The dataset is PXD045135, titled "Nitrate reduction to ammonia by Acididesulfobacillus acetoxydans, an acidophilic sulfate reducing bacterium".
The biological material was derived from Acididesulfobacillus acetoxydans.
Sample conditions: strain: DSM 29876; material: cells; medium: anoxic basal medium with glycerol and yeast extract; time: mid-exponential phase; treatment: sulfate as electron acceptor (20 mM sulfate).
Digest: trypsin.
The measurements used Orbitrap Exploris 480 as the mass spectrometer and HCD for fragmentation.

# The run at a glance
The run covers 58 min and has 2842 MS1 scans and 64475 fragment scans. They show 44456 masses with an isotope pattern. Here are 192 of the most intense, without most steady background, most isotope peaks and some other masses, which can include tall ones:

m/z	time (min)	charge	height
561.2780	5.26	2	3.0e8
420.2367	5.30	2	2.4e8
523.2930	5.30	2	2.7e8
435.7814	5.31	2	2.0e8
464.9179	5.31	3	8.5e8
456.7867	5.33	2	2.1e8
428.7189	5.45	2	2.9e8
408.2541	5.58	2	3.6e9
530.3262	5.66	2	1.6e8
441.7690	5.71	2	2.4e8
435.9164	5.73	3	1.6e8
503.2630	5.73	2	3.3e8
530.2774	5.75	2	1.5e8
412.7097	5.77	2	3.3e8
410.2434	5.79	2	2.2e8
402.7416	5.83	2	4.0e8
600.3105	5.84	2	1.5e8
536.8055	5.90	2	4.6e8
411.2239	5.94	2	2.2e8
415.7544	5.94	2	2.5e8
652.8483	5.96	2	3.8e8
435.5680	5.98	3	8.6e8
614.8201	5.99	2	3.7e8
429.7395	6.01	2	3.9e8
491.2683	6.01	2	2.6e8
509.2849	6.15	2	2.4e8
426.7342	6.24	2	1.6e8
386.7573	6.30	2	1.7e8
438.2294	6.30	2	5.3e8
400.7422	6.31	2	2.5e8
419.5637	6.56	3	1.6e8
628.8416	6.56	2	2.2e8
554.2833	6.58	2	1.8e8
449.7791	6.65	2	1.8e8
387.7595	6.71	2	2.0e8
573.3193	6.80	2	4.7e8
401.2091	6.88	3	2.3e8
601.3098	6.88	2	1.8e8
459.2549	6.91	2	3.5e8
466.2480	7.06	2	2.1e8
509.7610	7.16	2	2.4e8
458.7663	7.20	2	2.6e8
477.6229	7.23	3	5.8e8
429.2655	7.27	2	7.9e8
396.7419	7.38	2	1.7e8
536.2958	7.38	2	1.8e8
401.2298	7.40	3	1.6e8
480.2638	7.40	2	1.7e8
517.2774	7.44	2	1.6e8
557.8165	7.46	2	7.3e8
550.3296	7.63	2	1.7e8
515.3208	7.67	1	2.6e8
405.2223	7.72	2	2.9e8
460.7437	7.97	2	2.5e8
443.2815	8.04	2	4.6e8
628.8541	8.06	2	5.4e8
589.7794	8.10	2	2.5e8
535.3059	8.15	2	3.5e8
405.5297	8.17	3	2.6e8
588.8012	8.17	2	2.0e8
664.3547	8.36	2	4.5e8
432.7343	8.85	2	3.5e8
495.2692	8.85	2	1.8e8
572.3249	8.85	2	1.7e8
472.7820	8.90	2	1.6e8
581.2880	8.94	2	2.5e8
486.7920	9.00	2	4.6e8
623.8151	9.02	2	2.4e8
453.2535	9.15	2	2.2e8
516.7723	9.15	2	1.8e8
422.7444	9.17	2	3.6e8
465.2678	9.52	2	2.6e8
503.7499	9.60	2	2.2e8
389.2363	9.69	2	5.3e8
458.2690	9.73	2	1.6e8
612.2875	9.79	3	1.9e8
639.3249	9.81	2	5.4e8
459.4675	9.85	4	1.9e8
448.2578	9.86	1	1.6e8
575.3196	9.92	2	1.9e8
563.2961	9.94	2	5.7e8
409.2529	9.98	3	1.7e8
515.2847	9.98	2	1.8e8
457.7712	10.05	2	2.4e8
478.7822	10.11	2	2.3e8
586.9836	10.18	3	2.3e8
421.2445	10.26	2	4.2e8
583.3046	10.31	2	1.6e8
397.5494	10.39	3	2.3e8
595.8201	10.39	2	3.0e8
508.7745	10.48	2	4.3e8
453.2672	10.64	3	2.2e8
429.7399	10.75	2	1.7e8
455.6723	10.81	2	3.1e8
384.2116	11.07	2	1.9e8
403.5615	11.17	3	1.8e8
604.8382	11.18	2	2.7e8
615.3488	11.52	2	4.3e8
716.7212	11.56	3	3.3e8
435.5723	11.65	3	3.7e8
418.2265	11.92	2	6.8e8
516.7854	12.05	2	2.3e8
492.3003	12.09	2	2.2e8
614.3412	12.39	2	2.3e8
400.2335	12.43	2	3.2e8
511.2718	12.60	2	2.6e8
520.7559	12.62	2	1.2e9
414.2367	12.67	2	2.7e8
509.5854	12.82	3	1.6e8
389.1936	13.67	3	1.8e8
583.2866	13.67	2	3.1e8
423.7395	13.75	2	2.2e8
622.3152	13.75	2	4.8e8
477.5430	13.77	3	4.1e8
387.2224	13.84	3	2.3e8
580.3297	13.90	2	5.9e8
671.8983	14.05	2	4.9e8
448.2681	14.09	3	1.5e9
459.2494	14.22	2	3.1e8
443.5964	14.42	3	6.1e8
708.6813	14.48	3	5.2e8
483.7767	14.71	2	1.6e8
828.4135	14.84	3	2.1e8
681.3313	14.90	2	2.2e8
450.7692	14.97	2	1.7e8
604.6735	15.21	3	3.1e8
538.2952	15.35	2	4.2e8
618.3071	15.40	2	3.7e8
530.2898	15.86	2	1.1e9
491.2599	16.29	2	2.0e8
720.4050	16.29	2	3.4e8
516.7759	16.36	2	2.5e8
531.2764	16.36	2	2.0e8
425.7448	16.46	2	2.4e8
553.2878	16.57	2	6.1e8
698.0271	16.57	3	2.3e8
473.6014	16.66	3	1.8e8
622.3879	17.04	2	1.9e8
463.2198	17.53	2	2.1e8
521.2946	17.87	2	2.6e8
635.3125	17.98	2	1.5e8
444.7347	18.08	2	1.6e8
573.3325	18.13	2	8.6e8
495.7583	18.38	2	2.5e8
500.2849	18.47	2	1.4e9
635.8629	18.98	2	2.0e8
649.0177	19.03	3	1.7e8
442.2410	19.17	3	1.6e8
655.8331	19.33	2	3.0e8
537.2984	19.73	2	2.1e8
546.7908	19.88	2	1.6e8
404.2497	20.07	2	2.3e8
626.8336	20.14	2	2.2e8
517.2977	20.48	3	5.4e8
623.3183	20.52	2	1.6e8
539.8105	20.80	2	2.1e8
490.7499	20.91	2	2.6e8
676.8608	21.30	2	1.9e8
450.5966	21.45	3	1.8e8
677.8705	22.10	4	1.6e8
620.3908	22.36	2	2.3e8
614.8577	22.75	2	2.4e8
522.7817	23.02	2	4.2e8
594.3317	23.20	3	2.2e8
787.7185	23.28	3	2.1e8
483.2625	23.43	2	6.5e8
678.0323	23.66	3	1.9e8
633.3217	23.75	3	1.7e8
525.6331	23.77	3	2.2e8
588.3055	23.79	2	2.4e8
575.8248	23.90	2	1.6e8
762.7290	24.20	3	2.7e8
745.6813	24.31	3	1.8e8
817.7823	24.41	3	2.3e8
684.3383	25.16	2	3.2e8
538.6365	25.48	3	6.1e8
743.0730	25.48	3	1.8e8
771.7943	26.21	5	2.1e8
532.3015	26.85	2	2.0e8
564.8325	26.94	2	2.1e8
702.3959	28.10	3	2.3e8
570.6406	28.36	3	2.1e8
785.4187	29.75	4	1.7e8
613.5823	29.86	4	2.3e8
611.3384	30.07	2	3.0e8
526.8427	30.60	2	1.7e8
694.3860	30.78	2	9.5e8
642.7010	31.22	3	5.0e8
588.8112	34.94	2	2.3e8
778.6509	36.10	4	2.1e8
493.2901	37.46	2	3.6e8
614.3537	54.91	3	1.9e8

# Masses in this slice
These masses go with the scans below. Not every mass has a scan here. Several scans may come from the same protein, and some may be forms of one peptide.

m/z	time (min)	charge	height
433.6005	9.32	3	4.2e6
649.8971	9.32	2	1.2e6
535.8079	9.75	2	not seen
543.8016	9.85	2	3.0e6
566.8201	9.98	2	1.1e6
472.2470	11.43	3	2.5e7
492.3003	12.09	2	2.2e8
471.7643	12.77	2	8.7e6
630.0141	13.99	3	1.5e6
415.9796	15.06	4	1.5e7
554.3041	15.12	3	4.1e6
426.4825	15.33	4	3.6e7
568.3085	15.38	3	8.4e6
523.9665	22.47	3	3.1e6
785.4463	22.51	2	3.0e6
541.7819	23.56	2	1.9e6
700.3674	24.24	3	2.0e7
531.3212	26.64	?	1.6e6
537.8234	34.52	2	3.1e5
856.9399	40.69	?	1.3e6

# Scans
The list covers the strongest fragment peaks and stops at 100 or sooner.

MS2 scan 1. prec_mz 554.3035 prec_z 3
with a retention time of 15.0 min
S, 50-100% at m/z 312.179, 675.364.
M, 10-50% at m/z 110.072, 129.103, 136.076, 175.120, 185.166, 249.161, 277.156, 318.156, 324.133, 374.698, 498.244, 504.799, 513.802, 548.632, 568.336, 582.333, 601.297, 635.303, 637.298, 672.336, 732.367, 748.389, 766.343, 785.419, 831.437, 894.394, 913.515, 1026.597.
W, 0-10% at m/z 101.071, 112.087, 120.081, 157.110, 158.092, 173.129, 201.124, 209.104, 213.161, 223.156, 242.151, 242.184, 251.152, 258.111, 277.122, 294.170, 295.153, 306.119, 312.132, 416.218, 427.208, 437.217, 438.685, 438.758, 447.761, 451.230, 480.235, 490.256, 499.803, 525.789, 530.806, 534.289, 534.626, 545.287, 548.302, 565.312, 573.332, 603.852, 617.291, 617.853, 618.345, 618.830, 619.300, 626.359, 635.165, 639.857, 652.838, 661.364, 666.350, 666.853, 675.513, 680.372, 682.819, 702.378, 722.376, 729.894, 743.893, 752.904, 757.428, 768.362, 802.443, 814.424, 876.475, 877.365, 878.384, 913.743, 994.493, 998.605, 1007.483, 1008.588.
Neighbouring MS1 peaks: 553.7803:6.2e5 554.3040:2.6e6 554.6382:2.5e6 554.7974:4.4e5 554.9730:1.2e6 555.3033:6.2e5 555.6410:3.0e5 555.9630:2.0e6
Proposed peptides:
- SLREDALKLHADHR [99%]
From: Malate dehydrogenase (Oxaloacetate-decarboxylating) (DEACI_2825, A0A8S0XCG2)
Matched peaks:
175.120 y1+
312.179 y2+
427.208 y3+
498.244 y4+
635.303 y5+
318.156 y5++
748.389 y6+
374.698 y6++
530.806 y9++
652.838 y11++
201.124 b2+
601.297 b5+
672.336 b6+
785.419 b7+
913.515 b8+
1026.597 b9+
513.802 b9++
582.333 b10++
617.853 b11++
675.364 b12++
743.893 b13++
157.110 y1-H2O+
158.092 y1-NH3+
294.170 y2-H2O+
295.153 y2-NH3+
480.235 y4-H2O+
617.291 y5-H2O+
722.376 y12-NH3++
1008.588 b9-H2O+
504.799 b9-H2O++
573.332 b10-H2O++
666.853 b12-NH3++
173.129 a2+
757.428 a7+
998.605 a9+
548.302 p-H2O+++
548.632 p-NH3+++
209.104 HA internal
223.156 LH-CO internal
251.152 LH internal
324.133 HAD internal
437.217 LHAD internal
110.072 H immonium
112.087 R-NH3 immonium
Probably mixed in: VLQEGEFER (2+), giving b2+ 213.161, y3+ 451.230, y5+ 637.298, y6+ 766.343, y7+ 894.394, y8+ 1007.483

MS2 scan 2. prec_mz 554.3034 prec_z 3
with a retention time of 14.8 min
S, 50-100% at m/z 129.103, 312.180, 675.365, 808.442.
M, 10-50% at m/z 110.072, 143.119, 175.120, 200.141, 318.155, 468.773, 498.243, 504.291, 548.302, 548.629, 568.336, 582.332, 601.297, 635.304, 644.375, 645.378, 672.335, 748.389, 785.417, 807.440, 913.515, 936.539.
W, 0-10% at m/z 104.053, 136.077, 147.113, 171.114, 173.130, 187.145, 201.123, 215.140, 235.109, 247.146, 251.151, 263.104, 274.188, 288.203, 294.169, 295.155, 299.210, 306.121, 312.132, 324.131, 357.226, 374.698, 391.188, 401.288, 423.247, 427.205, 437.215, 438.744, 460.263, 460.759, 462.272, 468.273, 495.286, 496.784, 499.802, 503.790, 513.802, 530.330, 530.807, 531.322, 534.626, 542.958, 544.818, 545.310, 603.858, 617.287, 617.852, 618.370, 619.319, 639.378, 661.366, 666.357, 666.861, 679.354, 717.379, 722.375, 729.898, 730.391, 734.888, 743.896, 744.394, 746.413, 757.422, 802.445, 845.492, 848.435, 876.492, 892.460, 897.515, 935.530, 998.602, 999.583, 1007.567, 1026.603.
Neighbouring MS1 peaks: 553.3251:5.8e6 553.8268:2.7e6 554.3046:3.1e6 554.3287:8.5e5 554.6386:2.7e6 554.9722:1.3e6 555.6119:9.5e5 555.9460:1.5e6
Same precursor as scan 1 and at about the same time. Recurring here: scan 1's y2+, y3+, y4+, y5+, y5++, y6+, y6++ and y9++.
Proposed peptides:
- SLREDALKLHADHR [99%]
From: Malate dehydrogenase (Oxaloacetate-decarboxylating) (DEACI_2825, A0A8S0XCG2)
Matched peaks:
175.120 y1+
312.180 y2+
427.205 y3+
498.243 y4+
635.304 y5+
318.155 y5++
748.389 y6+
374.698 y6++
876.492 y7+
438.744 y7++
495.286 y8++
530.807 y9++
201.123 b2+
357.226 b3+
601.297 b5+
672.335 b6+
785.417 b7+
913.515 b8+
1026.603 b9+
513.802 b9++
582.332 b10++
617.852 b11++
675.365 b12++
743.896 b13++
294.169 y2-H2O+
295.155 y2-NH3+
617.287 y5-H2O+
722.375 y12-NH3++
666.357 b12-H2O++
734.888 b13-H2O++
173.130 a2+
757.422 a7+
998.602 a9+
548.302 p-H2O+++
548.629 p-NH3+++
251.151 LH internal
324.131 HAD internal
437.215 LHAD internal
110.072 H immonium
666.861 b12-H2O++ 13C
744.394 b13++ 13C
Probably mixed in: VAKYNELLR (2+), giving b2+ 171.114, y2+ 288.203, b3+ 299.210, y3+ 401.288, b4+ 462.272, y4+ 530.330, y5+ 644.375, y6+ 807.440, y7+ 935.530

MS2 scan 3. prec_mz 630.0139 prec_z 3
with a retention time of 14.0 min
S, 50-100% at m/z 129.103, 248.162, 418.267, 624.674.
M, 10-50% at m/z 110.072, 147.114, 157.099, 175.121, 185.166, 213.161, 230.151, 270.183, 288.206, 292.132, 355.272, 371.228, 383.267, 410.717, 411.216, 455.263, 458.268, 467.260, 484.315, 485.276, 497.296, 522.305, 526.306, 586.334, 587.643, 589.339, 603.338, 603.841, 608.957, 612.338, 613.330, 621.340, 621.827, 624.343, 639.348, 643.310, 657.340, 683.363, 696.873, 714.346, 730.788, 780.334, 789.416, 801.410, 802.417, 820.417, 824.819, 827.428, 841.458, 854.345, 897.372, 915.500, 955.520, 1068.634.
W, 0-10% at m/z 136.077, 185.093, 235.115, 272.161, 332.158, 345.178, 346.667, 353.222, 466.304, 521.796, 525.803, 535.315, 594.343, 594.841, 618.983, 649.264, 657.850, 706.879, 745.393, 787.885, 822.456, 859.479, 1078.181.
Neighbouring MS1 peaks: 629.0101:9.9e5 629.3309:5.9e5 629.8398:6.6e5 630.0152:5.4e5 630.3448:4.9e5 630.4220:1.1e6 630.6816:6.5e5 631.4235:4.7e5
Proposed peptides:
- [Acetyl]-SLREDALKLHADHRGK [99%]
From: Malate dehydrogenase (Oxaloacetate-decarboxylating) (DEACI_2825, A0A8S0XCG2)
Matched peaks:
147.114 y1+
497.296 y4+
683.363 y6+
820.417 y7+
410.717 y7++
467.260 y8++
745.393 y13++
643.310 b5+
714.346 b6+
827.428 b7+
955.520 b8+
603.338 b10++
129.103 y1-H2O+
802.417 y7-H2O+
915.500 y8-H2O+
522.305 y9-H2O++
525.803 b9-H2O++
594.343 b10-H2O++
624.343 p-NH3+++
355.272 LKL internal
110.072 H immonium
411.216 y7++ 13C
526.306 b9-H2O++ 13C
594.841 b10-H2O++ 13C
624.674 p-NH3+++ 13C

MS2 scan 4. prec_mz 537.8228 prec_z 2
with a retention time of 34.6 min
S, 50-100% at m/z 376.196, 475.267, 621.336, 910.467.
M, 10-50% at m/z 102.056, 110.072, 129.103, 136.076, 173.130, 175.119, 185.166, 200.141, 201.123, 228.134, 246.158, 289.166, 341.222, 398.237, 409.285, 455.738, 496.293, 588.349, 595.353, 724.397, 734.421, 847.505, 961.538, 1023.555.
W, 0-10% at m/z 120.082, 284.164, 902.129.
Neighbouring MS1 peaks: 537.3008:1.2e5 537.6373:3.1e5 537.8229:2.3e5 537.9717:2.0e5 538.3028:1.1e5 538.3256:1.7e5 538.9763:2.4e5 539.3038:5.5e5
Proposed peptides:
- LNLIFIDAR [99%]
From: GMP synthase [glutamine-hydrolyzing] (guaA, A0A8S0VWK5)
Matched peaks:
175.119 y1+
246.158 y2+
621.336 y5+
734.421 y6+
847.505 y7+
961.538 y8+
228.134 b2+
341.222 b3+
200.141 a2+
120.082 F immonium
Probably mixed in: RPELVEADIIVSGGR (3+), giving y4+ 376.196, y5+ 475.267, y6+ 588.349, b5+ 595.353, b6+ 724.397, b8+ 910.467, b9+ 1023.555

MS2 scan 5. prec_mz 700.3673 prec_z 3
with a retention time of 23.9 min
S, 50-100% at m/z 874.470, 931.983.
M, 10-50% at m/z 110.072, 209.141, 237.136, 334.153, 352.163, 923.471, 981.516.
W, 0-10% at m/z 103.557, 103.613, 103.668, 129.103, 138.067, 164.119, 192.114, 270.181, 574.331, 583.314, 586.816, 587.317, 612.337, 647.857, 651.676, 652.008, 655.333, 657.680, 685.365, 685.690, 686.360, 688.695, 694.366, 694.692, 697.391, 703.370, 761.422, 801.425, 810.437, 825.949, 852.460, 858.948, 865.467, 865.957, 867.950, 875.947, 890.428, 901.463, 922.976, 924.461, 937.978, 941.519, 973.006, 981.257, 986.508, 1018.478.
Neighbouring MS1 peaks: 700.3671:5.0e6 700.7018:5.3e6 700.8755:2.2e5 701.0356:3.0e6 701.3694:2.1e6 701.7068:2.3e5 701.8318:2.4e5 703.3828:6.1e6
Proposed peptides:
- HVDPEQVAQHVRELTGRQ [99%]
From: Malate dehydrogenase (Oxaloacetate-decarboxylating) (DEACI_2825, A0A8S0XCG2)
Matched peaks:
574.331 y5+
612.337 y10++
647.857 y11++
697.391 y12++
761.422 y13++
825.949 y14++
874.470 y15++
583.314 y15+++
931.983 y16++
981.516 y17++
237.136 b2+
352.163 b3+
685.365 y6-H2O+
941.519 y8-NH3+
865.467 y15-H2O++
865.957 y15-NH3++
922.976 y16-H2O++
923.471 y16-NH3++
973.006 y17-NH3++
334.153 b3-H2O+
209.141 a2+
694.366 p-H2O+++
694.692 p-NH3+++
110.072 H immonium

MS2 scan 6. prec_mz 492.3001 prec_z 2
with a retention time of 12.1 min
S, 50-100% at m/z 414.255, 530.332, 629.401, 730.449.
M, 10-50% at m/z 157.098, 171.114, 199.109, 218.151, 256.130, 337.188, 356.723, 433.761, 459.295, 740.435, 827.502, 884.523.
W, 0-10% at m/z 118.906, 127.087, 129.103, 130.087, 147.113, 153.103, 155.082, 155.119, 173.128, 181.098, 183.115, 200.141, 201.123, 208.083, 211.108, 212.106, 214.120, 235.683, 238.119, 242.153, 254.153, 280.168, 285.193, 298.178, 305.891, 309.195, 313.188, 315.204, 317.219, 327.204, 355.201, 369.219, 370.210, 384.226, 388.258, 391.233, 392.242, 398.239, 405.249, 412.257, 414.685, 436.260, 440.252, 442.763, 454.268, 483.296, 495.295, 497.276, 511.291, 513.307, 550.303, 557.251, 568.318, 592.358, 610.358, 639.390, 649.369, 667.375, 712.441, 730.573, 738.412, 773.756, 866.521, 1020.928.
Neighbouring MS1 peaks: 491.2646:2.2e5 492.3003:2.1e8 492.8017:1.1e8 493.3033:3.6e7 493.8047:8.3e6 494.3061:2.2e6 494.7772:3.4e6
Proposed peptides:
- VGPTVAAAVAK [99%]
From: Malate dehydrogenase (Oxaloacetate-decarboxylating) (DEACI_2825, A0A8S0XCG2)
Matched peaks:
147.113 y1+
218.151 y2+
317.219 y3+
388.258 y4+
459.295 y5+
530.332 y6+
629.401 y7+
315.204 y7++
730.449 y8+
827.502 y9+
414.255 y9++
884.523 y10+
442.763 y10++
157.098 b2+
254.153 b3+
355.201 b4+
454.268 b5+
667.375 b8+
130.087 y1-NH3+
200.141 y2-H2O+
201.123 y2-NH3+
513.307 y6-NH3+
712.441 y8-H2O+
356.723 y8-H2O++
405.249 y9-H2O++
866.521 y10-H2O+
433.761 y10-H2O++
337.188 b4-H2O+
436.260 b5-H2O+
649.369 b8-H2O+
129.103 a2+
327.204 a4+
639.390 a8+
483.296 p-H2O++
127.087 GP-CO internal
155.082 GP internal
171.114 VA internal
181.098 PT-H2O internal
199.109 PT internal
214.120 AAA internal
238.119 GPT-H2O internal
242.153 VAA internal
256.130 GPT internal
280.168 PTV-H2O internal
298.178 PTV internal
313.188 VAAA internal
440.252 PTVAA internal
511.291 PTVAAA internal

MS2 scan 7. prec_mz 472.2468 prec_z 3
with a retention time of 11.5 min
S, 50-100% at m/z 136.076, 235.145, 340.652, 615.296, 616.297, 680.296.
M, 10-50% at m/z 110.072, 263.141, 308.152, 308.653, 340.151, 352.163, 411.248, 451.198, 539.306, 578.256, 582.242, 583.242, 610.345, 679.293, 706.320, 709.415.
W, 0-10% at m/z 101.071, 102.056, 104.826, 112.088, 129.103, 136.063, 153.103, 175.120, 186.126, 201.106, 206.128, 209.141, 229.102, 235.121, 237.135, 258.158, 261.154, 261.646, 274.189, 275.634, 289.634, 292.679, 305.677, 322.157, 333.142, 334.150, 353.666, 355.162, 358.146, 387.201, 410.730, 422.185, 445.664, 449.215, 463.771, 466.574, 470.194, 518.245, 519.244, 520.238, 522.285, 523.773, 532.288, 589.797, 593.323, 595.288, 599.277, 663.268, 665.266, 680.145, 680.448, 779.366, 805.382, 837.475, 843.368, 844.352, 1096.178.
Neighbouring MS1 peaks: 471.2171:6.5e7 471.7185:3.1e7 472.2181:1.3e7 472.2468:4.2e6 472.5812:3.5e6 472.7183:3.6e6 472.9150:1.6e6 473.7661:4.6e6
Relative to scan 5, the neutral mass is about 684.36 Da lighter. Recurring here: that scan's b2+ and b3+. Shifted by that mass, divided by the ion's charge: that scan's y11++ to 305.677 (y5++ here), y15++ to 532.288 (y9++ here), y16++ to 589.797 (y10++ here).
Proposed peptides:
- HVDPEQVAQHVR [99%]
From: Malate dehydrogenase (Oxaloacetate-decarboxylating) (DEACI_2825, A0A8S0XCG2)
Matched peaks:
175.120 y1+
274.189 y2+
411.248 y3+
206.128 y3++
539.306 y4+
610.345 y5+
305.677 y5++
709.415 y6+
837.475 y7+
532.288 y9++
589.797 y10++
237.135 b2+
352.163 b3+
449.215 b4+
578.256 b5+
289.634 b5++
706.320 b6+
353.666 b6++
805.382 b7+
522.285 y4-NH3+
261.646 y4-NH3++
593.323 y5-NH3+
410.730 y7-NH3++
523.773 y9-NH3++
334.150 b3-H2O+
209.141 a2+
466.574 p-NH3+++
355.162 PEQ internal
470.194 DPEQ internal
101.071 Q immonium
102.056 E immonium
110.072 H immonium
112.088 R-NH3 immonium

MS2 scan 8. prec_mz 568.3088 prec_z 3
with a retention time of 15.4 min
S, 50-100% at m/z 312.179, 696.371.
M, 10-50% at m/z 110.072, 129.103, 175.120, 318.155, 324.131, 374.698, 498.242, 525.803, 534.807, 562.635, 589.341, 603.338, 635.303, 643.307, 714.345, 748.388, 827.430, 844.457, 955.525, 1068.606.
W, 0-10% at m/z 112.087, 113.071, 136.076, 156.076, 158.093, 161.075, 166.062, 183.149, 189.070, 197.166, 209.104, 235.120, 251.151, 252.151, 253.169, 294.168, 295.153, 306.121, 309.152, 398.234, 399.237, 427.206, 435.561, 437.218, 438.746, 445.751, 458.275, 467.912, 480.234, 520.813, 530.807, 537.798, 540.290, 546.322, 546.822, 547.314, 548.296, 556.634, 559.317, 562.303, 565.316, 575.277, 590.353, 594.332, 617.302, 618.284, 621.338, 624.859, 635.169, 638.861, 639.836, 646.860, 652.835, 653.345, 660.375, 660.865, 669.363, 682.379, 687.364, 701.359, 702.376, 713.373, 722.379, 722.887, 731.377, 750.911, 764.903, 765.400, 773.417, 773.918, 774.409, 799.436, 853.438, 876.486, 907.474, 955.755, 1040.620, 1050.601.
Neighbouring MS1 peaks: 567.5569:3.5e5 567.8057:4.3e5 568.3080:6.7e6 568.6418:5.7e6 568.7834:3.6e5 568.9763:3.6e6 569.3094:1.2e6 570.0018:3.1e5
Compared with scan 1, the neutral mass is about 42.02 Da heavier. Recurring here: scan 1's y2+, y3+, y4+, y5+, y5++, y6+, y6++ and y9++. Moved by the same mass: that scan's b5+ to 643.307, b6+ to 714.345, b7+ to 827.430, b8+ to 955.525, b9+ to 1068.606.
Proposed peptides:
- [Acetyl]-SLREDALKLHADHR [99%]
From: Malate dehydrogenase (Oxaloacetate-decarboxylating) (DEACI_2825, A0A8S0XCG2)
Matched peaks:
175.120 y1+
312.179 y2+
427.206 y3+
498.242 y4+
635.303 y5+
318.155 y5++
748.388 y6+
374.698 y6++
876.486 y7+
438.746 y7++
530.807 y9++
435.561 y11+++
399.237 b3+
643.307 b5+
714.345 b6+
827.430 b7+
955.525 b8+
1068.606 b9+
534.807 b9++
603.338 b10++
638.861 b11++
696.371 b12++
764.903 b13++
158.093 y1-NH3+
294.168 y2-H2O+
295.153 y2-NH3+
480.234 y4-H2O+
309.152 y5-H2O++
722.379 y12-NH3++
1050.601 b9-H2O+
525.803 b9-H2O++
594.332 b10-H2O++
687.364 b12-H2O++
799.436 a7+
1040.620 a9+
562.303 p-H2O+++
562.635 p-NH3+++
209.104 HA internal
251.151 LH internal
324.131 HAD internal
437.218 LHAD internal
110.072 H immonium
112.087 R-NH3 immonium
765.400 b13++ 13C

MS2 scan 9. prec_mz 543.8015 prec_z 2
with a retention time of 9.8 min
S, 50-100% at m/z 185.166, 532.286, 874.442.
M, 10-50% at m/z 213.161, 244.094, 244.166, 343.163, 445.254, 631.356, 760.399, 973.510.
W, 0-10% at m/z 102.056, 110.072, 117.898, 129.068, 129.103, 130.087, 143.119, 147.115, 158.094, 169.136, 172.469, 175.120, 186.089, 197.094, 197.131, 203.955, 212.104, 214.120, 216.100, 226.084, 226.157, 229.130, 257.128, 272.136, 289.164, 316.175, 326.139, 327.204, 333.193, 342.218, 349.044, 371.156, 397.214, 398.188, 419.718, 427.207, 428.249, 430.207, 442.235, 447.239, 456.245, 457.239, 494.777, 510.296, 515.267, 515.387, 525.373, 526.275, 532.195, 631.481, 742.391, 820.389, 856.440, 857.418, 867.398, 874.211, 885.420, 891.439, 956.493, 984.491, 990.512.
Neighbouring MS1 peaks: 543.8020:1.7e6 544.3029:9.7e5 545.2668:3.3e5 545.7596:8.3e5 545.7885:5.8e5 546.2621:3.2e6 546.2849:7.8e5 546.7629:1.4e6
Proposed peptides:
- IVNEVSGVNR [99%]
From: GMP synthase [glutamine-hydrolyzing] (guaA, A0A8S0VWK5)
Matched peaks:
175.120 y1+
289.164 y2+
445.254 y4+
532.286 y5+
631.356 y6+
760.399 y7+
874.442 y8+
973.510 y9+
213.161 b2+
327.204 b3+
456.245 b4+
158.094 y1-NH3+
272.136 y2-NH3+
742.391 y7-H2O+
857.418 y8-NH3+
956.493 y9-NH3+
185.166 a2+
428.249 a4+
214.120 VN internal
216.100 NE-CO internal
226.084 NE-H2O internal
244.094 NE internal
343.163 VNE internal
442.235 VNEV internal
102.056 E immonium

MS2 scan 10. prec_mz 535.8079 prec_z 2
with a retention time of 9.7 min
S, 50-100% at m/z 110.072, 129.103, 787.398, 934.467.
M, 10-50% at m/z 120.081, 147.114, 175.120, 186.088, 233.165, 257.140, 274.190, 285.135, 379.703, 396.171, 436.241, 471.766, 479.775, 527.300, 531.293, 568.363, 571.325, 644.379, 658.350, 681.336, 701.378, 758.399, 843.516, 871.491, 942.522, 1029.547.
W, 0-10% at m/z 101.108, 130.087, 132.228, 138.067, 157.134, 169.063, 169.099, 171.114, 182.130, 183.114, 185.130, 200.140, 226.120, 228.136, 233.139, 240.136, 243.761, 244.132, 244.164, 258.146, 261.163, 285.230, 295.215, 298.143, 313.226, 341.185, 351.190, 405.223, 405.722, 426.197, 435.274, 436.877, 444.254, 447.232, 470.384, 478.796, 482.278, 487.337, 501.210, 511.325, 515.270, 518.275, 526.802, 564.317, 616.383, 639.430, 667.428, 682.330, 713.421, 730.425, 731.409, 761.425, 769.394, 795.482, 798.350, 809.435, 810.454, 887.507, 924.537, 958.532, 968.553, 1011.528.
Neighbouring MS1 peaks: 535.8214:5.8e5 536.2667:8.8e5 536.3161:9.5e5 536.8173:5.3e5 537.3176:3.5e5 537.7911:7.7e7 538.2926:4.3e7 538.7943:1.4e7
Proposed peptides:
- KAIGHEFIR [90%]
From: GMP synthase [glutamine-hydrolyzing] (guaA, A0A8S0VWK5)
Matched peaks:
175.120 y1+
435.274 y3+
564.317 y4+
701.378 y5+
351.190 y5++
758.399 y6+
379.703 y6++
871.491 y7+
436.241 y7++
942.522 y8+
471.766 y8++
200.140 b2+
313.226 b3+
182.130 b2-H2O+
183.114 b2-NH3+
295.215 b3-H2O+
101.108 a1+
285.230 a3+
526.802 p-H2O++
527.300 p-NH3++
110.072 H immonium
120.081 F immonium
Probably mixed in: HFESPAEVR (2+), giving y2+ 274.190, b2+ 285.135, b4+ 501.210, y5+ 571.325, y7+ 787.398, b7+ 798.350, y8+ 934.467

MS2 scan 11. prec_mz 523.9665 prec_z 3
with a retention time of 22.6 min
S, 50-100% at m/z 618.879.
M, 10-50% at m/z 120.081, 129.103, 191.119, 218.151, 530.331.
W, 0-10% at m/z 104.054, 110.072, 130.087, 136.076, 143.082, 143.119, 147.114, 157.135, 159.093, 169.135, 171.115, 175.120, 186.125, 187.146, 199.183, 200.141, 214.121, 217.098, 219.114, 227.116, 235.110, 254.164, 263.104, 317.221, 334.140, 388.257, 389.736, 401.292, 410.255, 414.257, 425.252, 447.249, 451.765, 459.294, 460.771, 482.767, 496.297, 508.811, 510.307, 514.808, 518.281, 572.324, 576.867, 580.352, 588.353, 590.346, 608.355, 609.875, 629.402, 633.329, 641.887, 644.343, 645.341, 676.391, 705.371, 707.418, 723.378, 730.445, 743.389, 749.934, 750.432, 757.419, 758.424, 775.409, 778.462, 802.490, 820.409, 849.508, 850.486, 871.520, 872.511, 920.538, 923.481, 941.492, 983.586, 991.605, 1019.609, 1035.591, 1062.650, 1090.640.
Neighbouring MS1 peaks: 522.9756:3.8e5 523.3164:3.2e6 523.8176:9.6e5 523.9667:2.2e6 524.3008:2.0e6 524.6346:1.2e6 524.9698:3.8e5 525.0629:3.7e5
Against scan 6, this peptide measures about 586.29 Da heavier. Shared peaks include that scan's y2+, y3+, y4+, y5+, y6+, y7+, y8+ and y9++. Moved by the same mass: scan 6's b2+ to 743.389 (b7+ here), b4+ to 941.492 (b9+ here).
Proposed peptides:
- AFDPRVGPTVAAAVAK [99%]
From: Malate dehydrogenase (Oxaloacetate-decarboxylating) (DEACI_2825, A0A8S0XCG2)
Matched peaks:
147.114 y1+
218.151 y2+
317.221 y3+
388.257 y4+
459.294 y5+
530.331 y6+
629.402 y7+
730.445 y8+
414.257 y9++
983.586 y11+
618.879 y13++
676.391 y14++
749.934 y15++
219.114 b2+
334.140 b3+
743.389 b7+
941.492 b9+
129.103 y1-H2O+
130.087 y1-NH3+
200.141 y2-H2O+
609.875 y13-H2O++
923.481 b9-H2O+
191.119 a2+
143.082 AA internal
143.119 VA-CO internal
171.115 VA internal
214.121 AAA internal
235.110 FD-CO internal
254.164 PR internal
263.104 FD internal
410.255 PRVG internal
608.355 PRVGPT internal
120.081 F immonium
750.432 y15++ 13C

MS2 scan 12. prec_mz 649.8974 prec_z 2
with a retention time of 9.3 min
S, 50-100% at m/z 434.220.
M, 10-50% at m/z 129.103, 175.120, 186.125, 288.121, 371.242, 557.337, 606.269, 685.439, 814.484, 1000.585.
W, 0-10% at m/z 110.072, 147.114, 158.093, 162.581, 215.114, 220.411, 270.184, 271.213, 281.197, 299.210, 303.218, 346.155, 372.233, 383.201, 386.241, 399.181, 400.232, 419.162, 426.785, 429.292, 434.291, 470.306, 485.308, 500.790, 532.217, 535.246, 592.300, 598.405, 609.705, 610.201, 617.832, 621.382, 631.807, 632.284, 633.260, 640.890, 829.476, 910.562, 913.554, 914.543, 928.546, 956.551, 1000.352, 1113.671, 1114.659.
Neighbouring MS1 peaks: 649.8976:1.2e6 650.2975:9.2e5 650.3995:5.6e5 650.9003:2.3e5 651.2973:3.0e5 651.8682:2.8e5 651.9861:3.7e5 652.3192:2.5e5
Proposed peptides:
- GKISVESKVPVR [99%]
From: Malate dehydrogenase (Oxaloacetate-decarboxylating) (DEACI_2825, A0A8S0XCG2)
Matched peaks:
175.120 y1+
371.242 y3+
470.306 y4+
598.405 y5+
685.439 y6+
814.484 y7+
913.554 y8+
1000.585 y9+
500.790 y9++
1113.671 y10+
557.337 y10++
621.382 y11++
186.125 b2+
299.210 b3+
386.241 b4+
485.308 b5+
829.476 b8+
928.546 b9+
158.093 y1-NH3+
281.197 b3-H2O+
271.213 a3+
640.890 p-H2O++

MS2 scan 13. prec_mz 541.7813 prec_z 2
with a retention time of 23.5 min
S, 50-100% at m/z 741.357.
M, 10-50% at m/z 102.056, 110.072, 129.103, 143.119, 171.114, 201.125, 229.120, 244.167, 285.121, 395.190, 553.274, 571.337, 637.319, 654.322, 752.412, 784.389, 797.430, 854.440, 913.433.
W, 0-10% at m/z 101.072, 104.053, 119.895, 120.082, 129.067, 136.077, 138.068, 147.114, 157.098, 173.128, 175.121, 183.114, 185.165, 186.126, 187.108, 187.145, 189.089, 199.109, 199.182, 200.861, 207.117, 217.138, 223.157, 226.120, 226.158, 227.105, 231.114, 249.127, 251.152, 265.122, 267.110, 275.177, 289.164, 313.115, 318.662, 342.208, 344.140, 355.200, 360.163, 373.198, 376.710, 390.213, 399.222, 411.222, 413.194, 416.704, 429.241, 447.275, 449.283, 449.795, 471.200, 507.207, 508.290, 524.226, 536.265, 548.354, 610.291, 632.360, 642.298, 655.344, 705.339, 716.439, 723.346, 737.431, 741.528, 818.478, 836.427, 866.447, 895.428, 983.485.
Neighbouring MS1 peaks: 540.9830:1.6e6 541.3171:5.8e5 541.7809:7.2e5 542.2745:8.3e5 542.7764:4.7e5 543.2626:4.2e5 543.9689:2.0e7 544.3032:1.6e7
Proposed peptides:
- DLISTYTNR [99%]
From: Malate dehydrogenase (Oxaloacetate-decarboxylating) (DEACI_2825, A0A8S0XCG2)
Matched peaks:
175.121 y1+
289.164 y2+
390.213 y3+
553.274 y4+
654.322 y5+
741.357 y6+
854.440 y7+
229.120 b2+
342.208 b3+
429.241 b4+
318.662 y5-H2O++
723.346 y6-H2O+
836.427 y7-H2O+
411.222 b4-H2O+
201.125 a2+
189.089 ST internal
265.122 TY internal
136.077 Y immonium

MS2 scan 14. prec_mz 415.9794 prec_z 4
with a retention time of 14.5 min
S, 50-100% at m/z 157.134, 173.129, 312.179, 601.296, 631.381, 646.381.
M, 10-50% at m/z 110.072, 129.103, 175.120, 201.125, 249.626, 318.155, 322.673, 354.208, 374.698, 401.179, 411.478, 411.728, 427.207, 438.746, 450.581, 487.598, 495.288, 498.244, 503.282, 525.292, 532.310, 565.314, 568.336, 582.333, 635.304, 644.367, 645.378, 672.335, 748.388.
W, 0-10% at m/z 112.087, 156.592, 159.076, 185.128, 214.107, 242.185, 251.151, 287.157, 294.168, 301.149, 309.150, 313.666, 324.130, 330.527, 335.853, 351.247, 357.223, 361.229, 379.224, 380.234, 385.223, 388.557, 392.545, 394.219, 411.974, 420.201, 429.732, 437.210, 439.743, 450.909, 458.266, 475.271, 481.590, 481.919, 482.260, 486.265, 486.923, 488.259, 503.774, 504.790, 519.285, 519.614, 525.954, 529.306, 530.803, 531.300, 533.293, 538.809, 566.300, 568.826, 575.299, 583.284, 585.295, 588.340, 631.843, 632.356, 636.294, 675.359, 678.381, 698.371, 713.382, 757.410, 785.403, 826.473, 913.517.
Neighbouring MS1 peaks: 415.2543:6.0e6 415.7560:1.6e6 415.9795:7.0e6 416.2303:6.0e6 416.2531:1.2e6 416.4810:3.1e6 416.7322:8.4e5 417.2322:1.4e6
The same neutral mass as scan 2, at another charge and at about the same time. Recurring here: that scan's y4+, y5+, y5++, y6+, y6++, y7++, y8++ and y9++.
Proposed peptides:
- SLREDALKLHADHR [99%]
From: Malate dehydrogenase (Oxaloacetate-decarboxylating) (DEACI_2825, A0A8S0XCG2)
Matched peaks:
175.120 y1+
312.179 y2+
156.592 y2++
427.207 y3+
214.107 y3++
498.244 y4+
249.626 y4++
635.304 y5+
318.155 y5++
748.388 y6+
374.698 y6++
438.746 y7++
495.288 y8++
330.527 y8+++
530.803 y9++
354.208 y9+++
392.545 y10+++
487.598 y12+++
525.292 y13+++
394.219 y13++++
201.125 b2+
357.223 b3+
486.265 b4+
601.296 b5+
301.149 b5++
672.335 b6+
913.517 b8+
582.333 b10++
388.557 b10+++
675.359 b12++
450.581 b12+++
294.168 y2-H2O+
309.150 y5-H2O++
583.284 b5-H2O+
173.129 a2+
411.478 p-H2O++++
411.728 p-NH3++++
157.134 AL-CO internal
185.128 AL internal
242.185 LK internal
251.151 LH internal
324.130 HAD internal
401.179 RED internal
110.072 H immonium
112.087 R-NH3 immonium
531.300 y9++ 13C

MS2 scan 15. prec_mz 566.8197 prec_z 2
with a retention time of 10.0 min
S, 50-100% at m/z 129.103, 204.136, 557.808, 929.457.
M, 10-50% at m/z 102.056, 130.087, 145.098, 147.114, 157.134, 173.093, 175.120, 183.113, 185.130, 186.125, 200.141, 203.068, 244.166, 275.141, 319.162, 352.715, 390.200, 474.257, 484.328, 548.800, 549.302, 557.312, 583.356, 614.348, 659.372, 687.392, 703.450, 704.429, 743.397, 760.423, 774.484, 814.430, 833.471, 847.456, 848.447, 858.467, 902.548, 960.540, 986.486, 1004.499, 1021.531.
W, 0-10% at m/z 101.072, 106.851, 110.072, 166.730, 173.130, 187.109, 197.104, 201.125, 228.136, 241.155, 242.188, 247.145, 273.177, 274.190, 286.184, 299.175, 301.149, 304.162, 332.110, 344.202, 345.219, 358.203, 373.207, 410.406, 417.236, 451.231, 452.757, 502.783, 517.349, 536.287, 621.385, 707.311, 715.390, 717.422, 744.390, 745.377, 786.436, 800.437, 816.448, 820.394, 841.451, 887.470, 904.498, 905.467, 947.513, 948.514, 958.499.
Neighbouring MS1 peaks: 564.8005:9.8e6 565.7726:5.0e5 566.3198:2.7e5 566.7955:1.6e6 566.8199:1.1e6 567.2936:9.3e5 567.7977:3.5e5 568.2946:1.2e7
Proposed peptides:
- TALSTTGGVTPK [99%]
From: Uncharacterized protein (DEACI_1926, A0A8S0W814)
Matched peaks:
147.114 y1+
244.166 y2+
345.219 y3+
659.372 y7+
760.423 y8+
847.456 y9+
960.540 y10+
173.093 b2+
373.207 b4+
474.257 b5+
129.103 y1-H2O+
130.087 y1-NH3+
743.397 y8-NH3+
145.098 a2+
557.808 p-H2O++
Probably mixed in: GRVLGMEADGK (2+), giving y2+ 204.136, y3+ 319.162, y4+ 390.200, b6+ 614.348, y7+ 707.311, b8+ 814.430, y8+ 820.394, b9+ 929.457

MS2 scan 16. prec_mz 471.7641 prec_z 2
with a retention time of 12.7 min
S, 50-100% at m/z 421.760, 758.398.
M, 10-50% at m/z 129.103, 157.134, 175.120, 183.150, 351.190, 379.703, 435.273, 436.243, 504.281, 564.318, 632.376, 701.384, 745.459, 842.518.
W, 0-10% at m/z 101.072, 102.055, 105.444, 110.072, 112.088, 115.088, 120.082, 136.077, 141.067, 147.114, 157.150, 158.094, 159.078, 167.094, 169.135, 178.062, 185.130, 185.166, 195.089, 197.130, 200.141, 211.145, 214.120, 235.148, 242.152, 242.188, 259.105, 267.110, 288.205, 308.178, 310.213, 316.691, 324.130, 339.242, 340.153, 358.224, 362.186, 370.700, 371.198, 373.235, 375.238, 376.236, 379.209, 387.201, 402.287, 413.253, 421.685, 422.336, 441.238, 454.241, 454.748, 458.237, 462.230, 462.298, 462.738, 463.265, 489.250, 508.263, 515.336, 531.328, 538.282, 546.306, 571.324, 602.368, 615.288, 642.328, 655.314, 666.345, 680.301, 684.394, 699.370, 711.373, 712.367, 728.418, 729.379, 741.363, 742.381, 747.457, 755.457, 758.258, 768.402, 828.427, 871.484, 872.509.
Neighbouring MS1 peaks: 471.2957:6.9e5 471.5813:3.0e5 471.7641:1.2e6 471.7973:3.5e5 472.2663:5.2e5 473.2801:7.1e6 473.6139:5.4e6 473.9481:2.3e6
Relative to scan 10, the neutral mass is about 128.09 Da lighter. Recurring here: scan 10's y3+, y4+, y5+, y5++, y6+, y6++, y7+ and y7++.
Proposed peptides:
- AIGHEFIR [99%]
From: GMP synthase [glutamine-hydrolyzing] (guaA, A0A8S0VWK5)
Matched peaks:
175.120 y1+
288.205 y2+
435.273 y3+
564.318 y4+
701.384 y5+
351.190 y5++
758.398 y6+
379.703 y6++
871.484 y7+
436.243 y7++
185.130 b2+
242.152 b3+
379.209 b4+
508.263 b5+
655.314 b6+
768.402 b7+
158.094 y1-NH3+
546.306 y4-H2O+
741.363 y6-NH3+
370.700 y6-H2O++
157.134 a2+
167.094 GH-CO internal
195.089 GH internal
267.110 HE internal
324.130 GHE internal
102.055 E immonium
110.072 H immonium
112.088 R-NH3 immonium
120.082 F immonium

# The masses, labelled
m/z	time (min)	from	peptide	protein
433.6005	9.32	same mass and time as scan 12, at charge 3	GKISVESKVPVR	Malate dehydrogenase (Oxaloacetate-decarboxylating) (A0A8S0XCG2)
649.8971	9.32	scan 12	GKISVESKVPVR	Malate dehydrogenase (Oxaloacetate-decarboxylating) (A0A8S0XCG2)
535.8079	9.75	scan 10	KAIGHEFIR	guaA
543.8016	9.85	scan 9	IVNEVSGVNR	guaA
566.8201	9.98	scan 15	TALSTTGGVTPK	Uncharacterized protein (A0A8S0W814)
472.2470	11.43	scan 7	HVDPEQVAQHVR	Malate dehydrogenase (Oxaloacetate-decarboxylating) (A0A8S0XCG2)
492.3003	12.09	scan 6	VGPTVAAAVAK	Malate dehydrogenase (Oxaloacetate-decarboxylating) (A0A8S0XCG2)
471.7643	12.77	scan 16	AIGHEFIR	guaA
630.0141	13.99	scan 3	[Acetyl]-SLREDALKLHADHRGK	Malate dehydrogenase (Oxaloacetate-decarboxylating) (A0A8S0XCG2)
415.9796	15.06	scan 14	SLREDALKLHADHR	Malate dehydrogenase (Oxaloacetate-decarboxylating) (A0A8S0XCG2)
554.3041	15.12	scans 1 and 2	SLREDALKLHADHR	Malate dehydrogenase (Oxaloacetate-decarboxylating) (A0A8S0XCG2)
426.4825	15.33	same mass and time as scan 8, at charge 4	[Acetyl]-SLREDALKLHADHR	Malate dehydrogenase (Oxaloacetate-decarboxylating) (A0A8S0XCG2)
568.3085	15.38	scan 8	[Acetyl]-SLREDALKLHADHR	Malate dehydrogenase (Oxaloacetate-decarboxylating) (A0A8S0XCG2)
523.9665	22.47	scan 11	AFDPRVGPTVAAAVAK	Malate dehydrogenase (Oxaloacetate-decarboxylating) (A0A8S0XCG2)
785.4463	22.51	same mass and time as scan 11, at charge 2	AFDPRVGPTVAAAVAK	Malate dehydrogenase (Oxaloacetate-decarboxylating) (A0A8S0XCG2)
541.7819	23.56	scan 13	DLISTYTNR	Malate dehydrogenase (Oxaloacetate-decarboxylating) (A0A8S0XCG2)
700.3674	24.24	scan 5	HVDPEQVAQHVRELTGRQ	Malate dehydrogenase (Oxaloacetate-decarboxylating) (A0A8S0XCG2)
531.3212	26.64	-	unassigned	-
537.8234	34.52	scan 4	LNLIFIDAR	guaA
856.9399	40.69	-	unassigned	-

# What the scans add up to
- Scans 1, 2, 3, 5, 6, 7, 8, 11, 12, 13 and 14: 8 peptides of Malate dehydrogenase (Oxaloacetate-decarboxylating) (DEACI_2825, A0A8S0XCG2). These scans cover residues 2-27, 52-60, 366-381 and 392-409 of its 409 residues.
- Scans 4, 9, 10 and 16: 4 peptides of GMP synthase [glutamine-hydrolyzing] (guaA, A0A8S0VWK5). These scans cover residues 274-282, 300-308 and 488-497 of its 513 residues.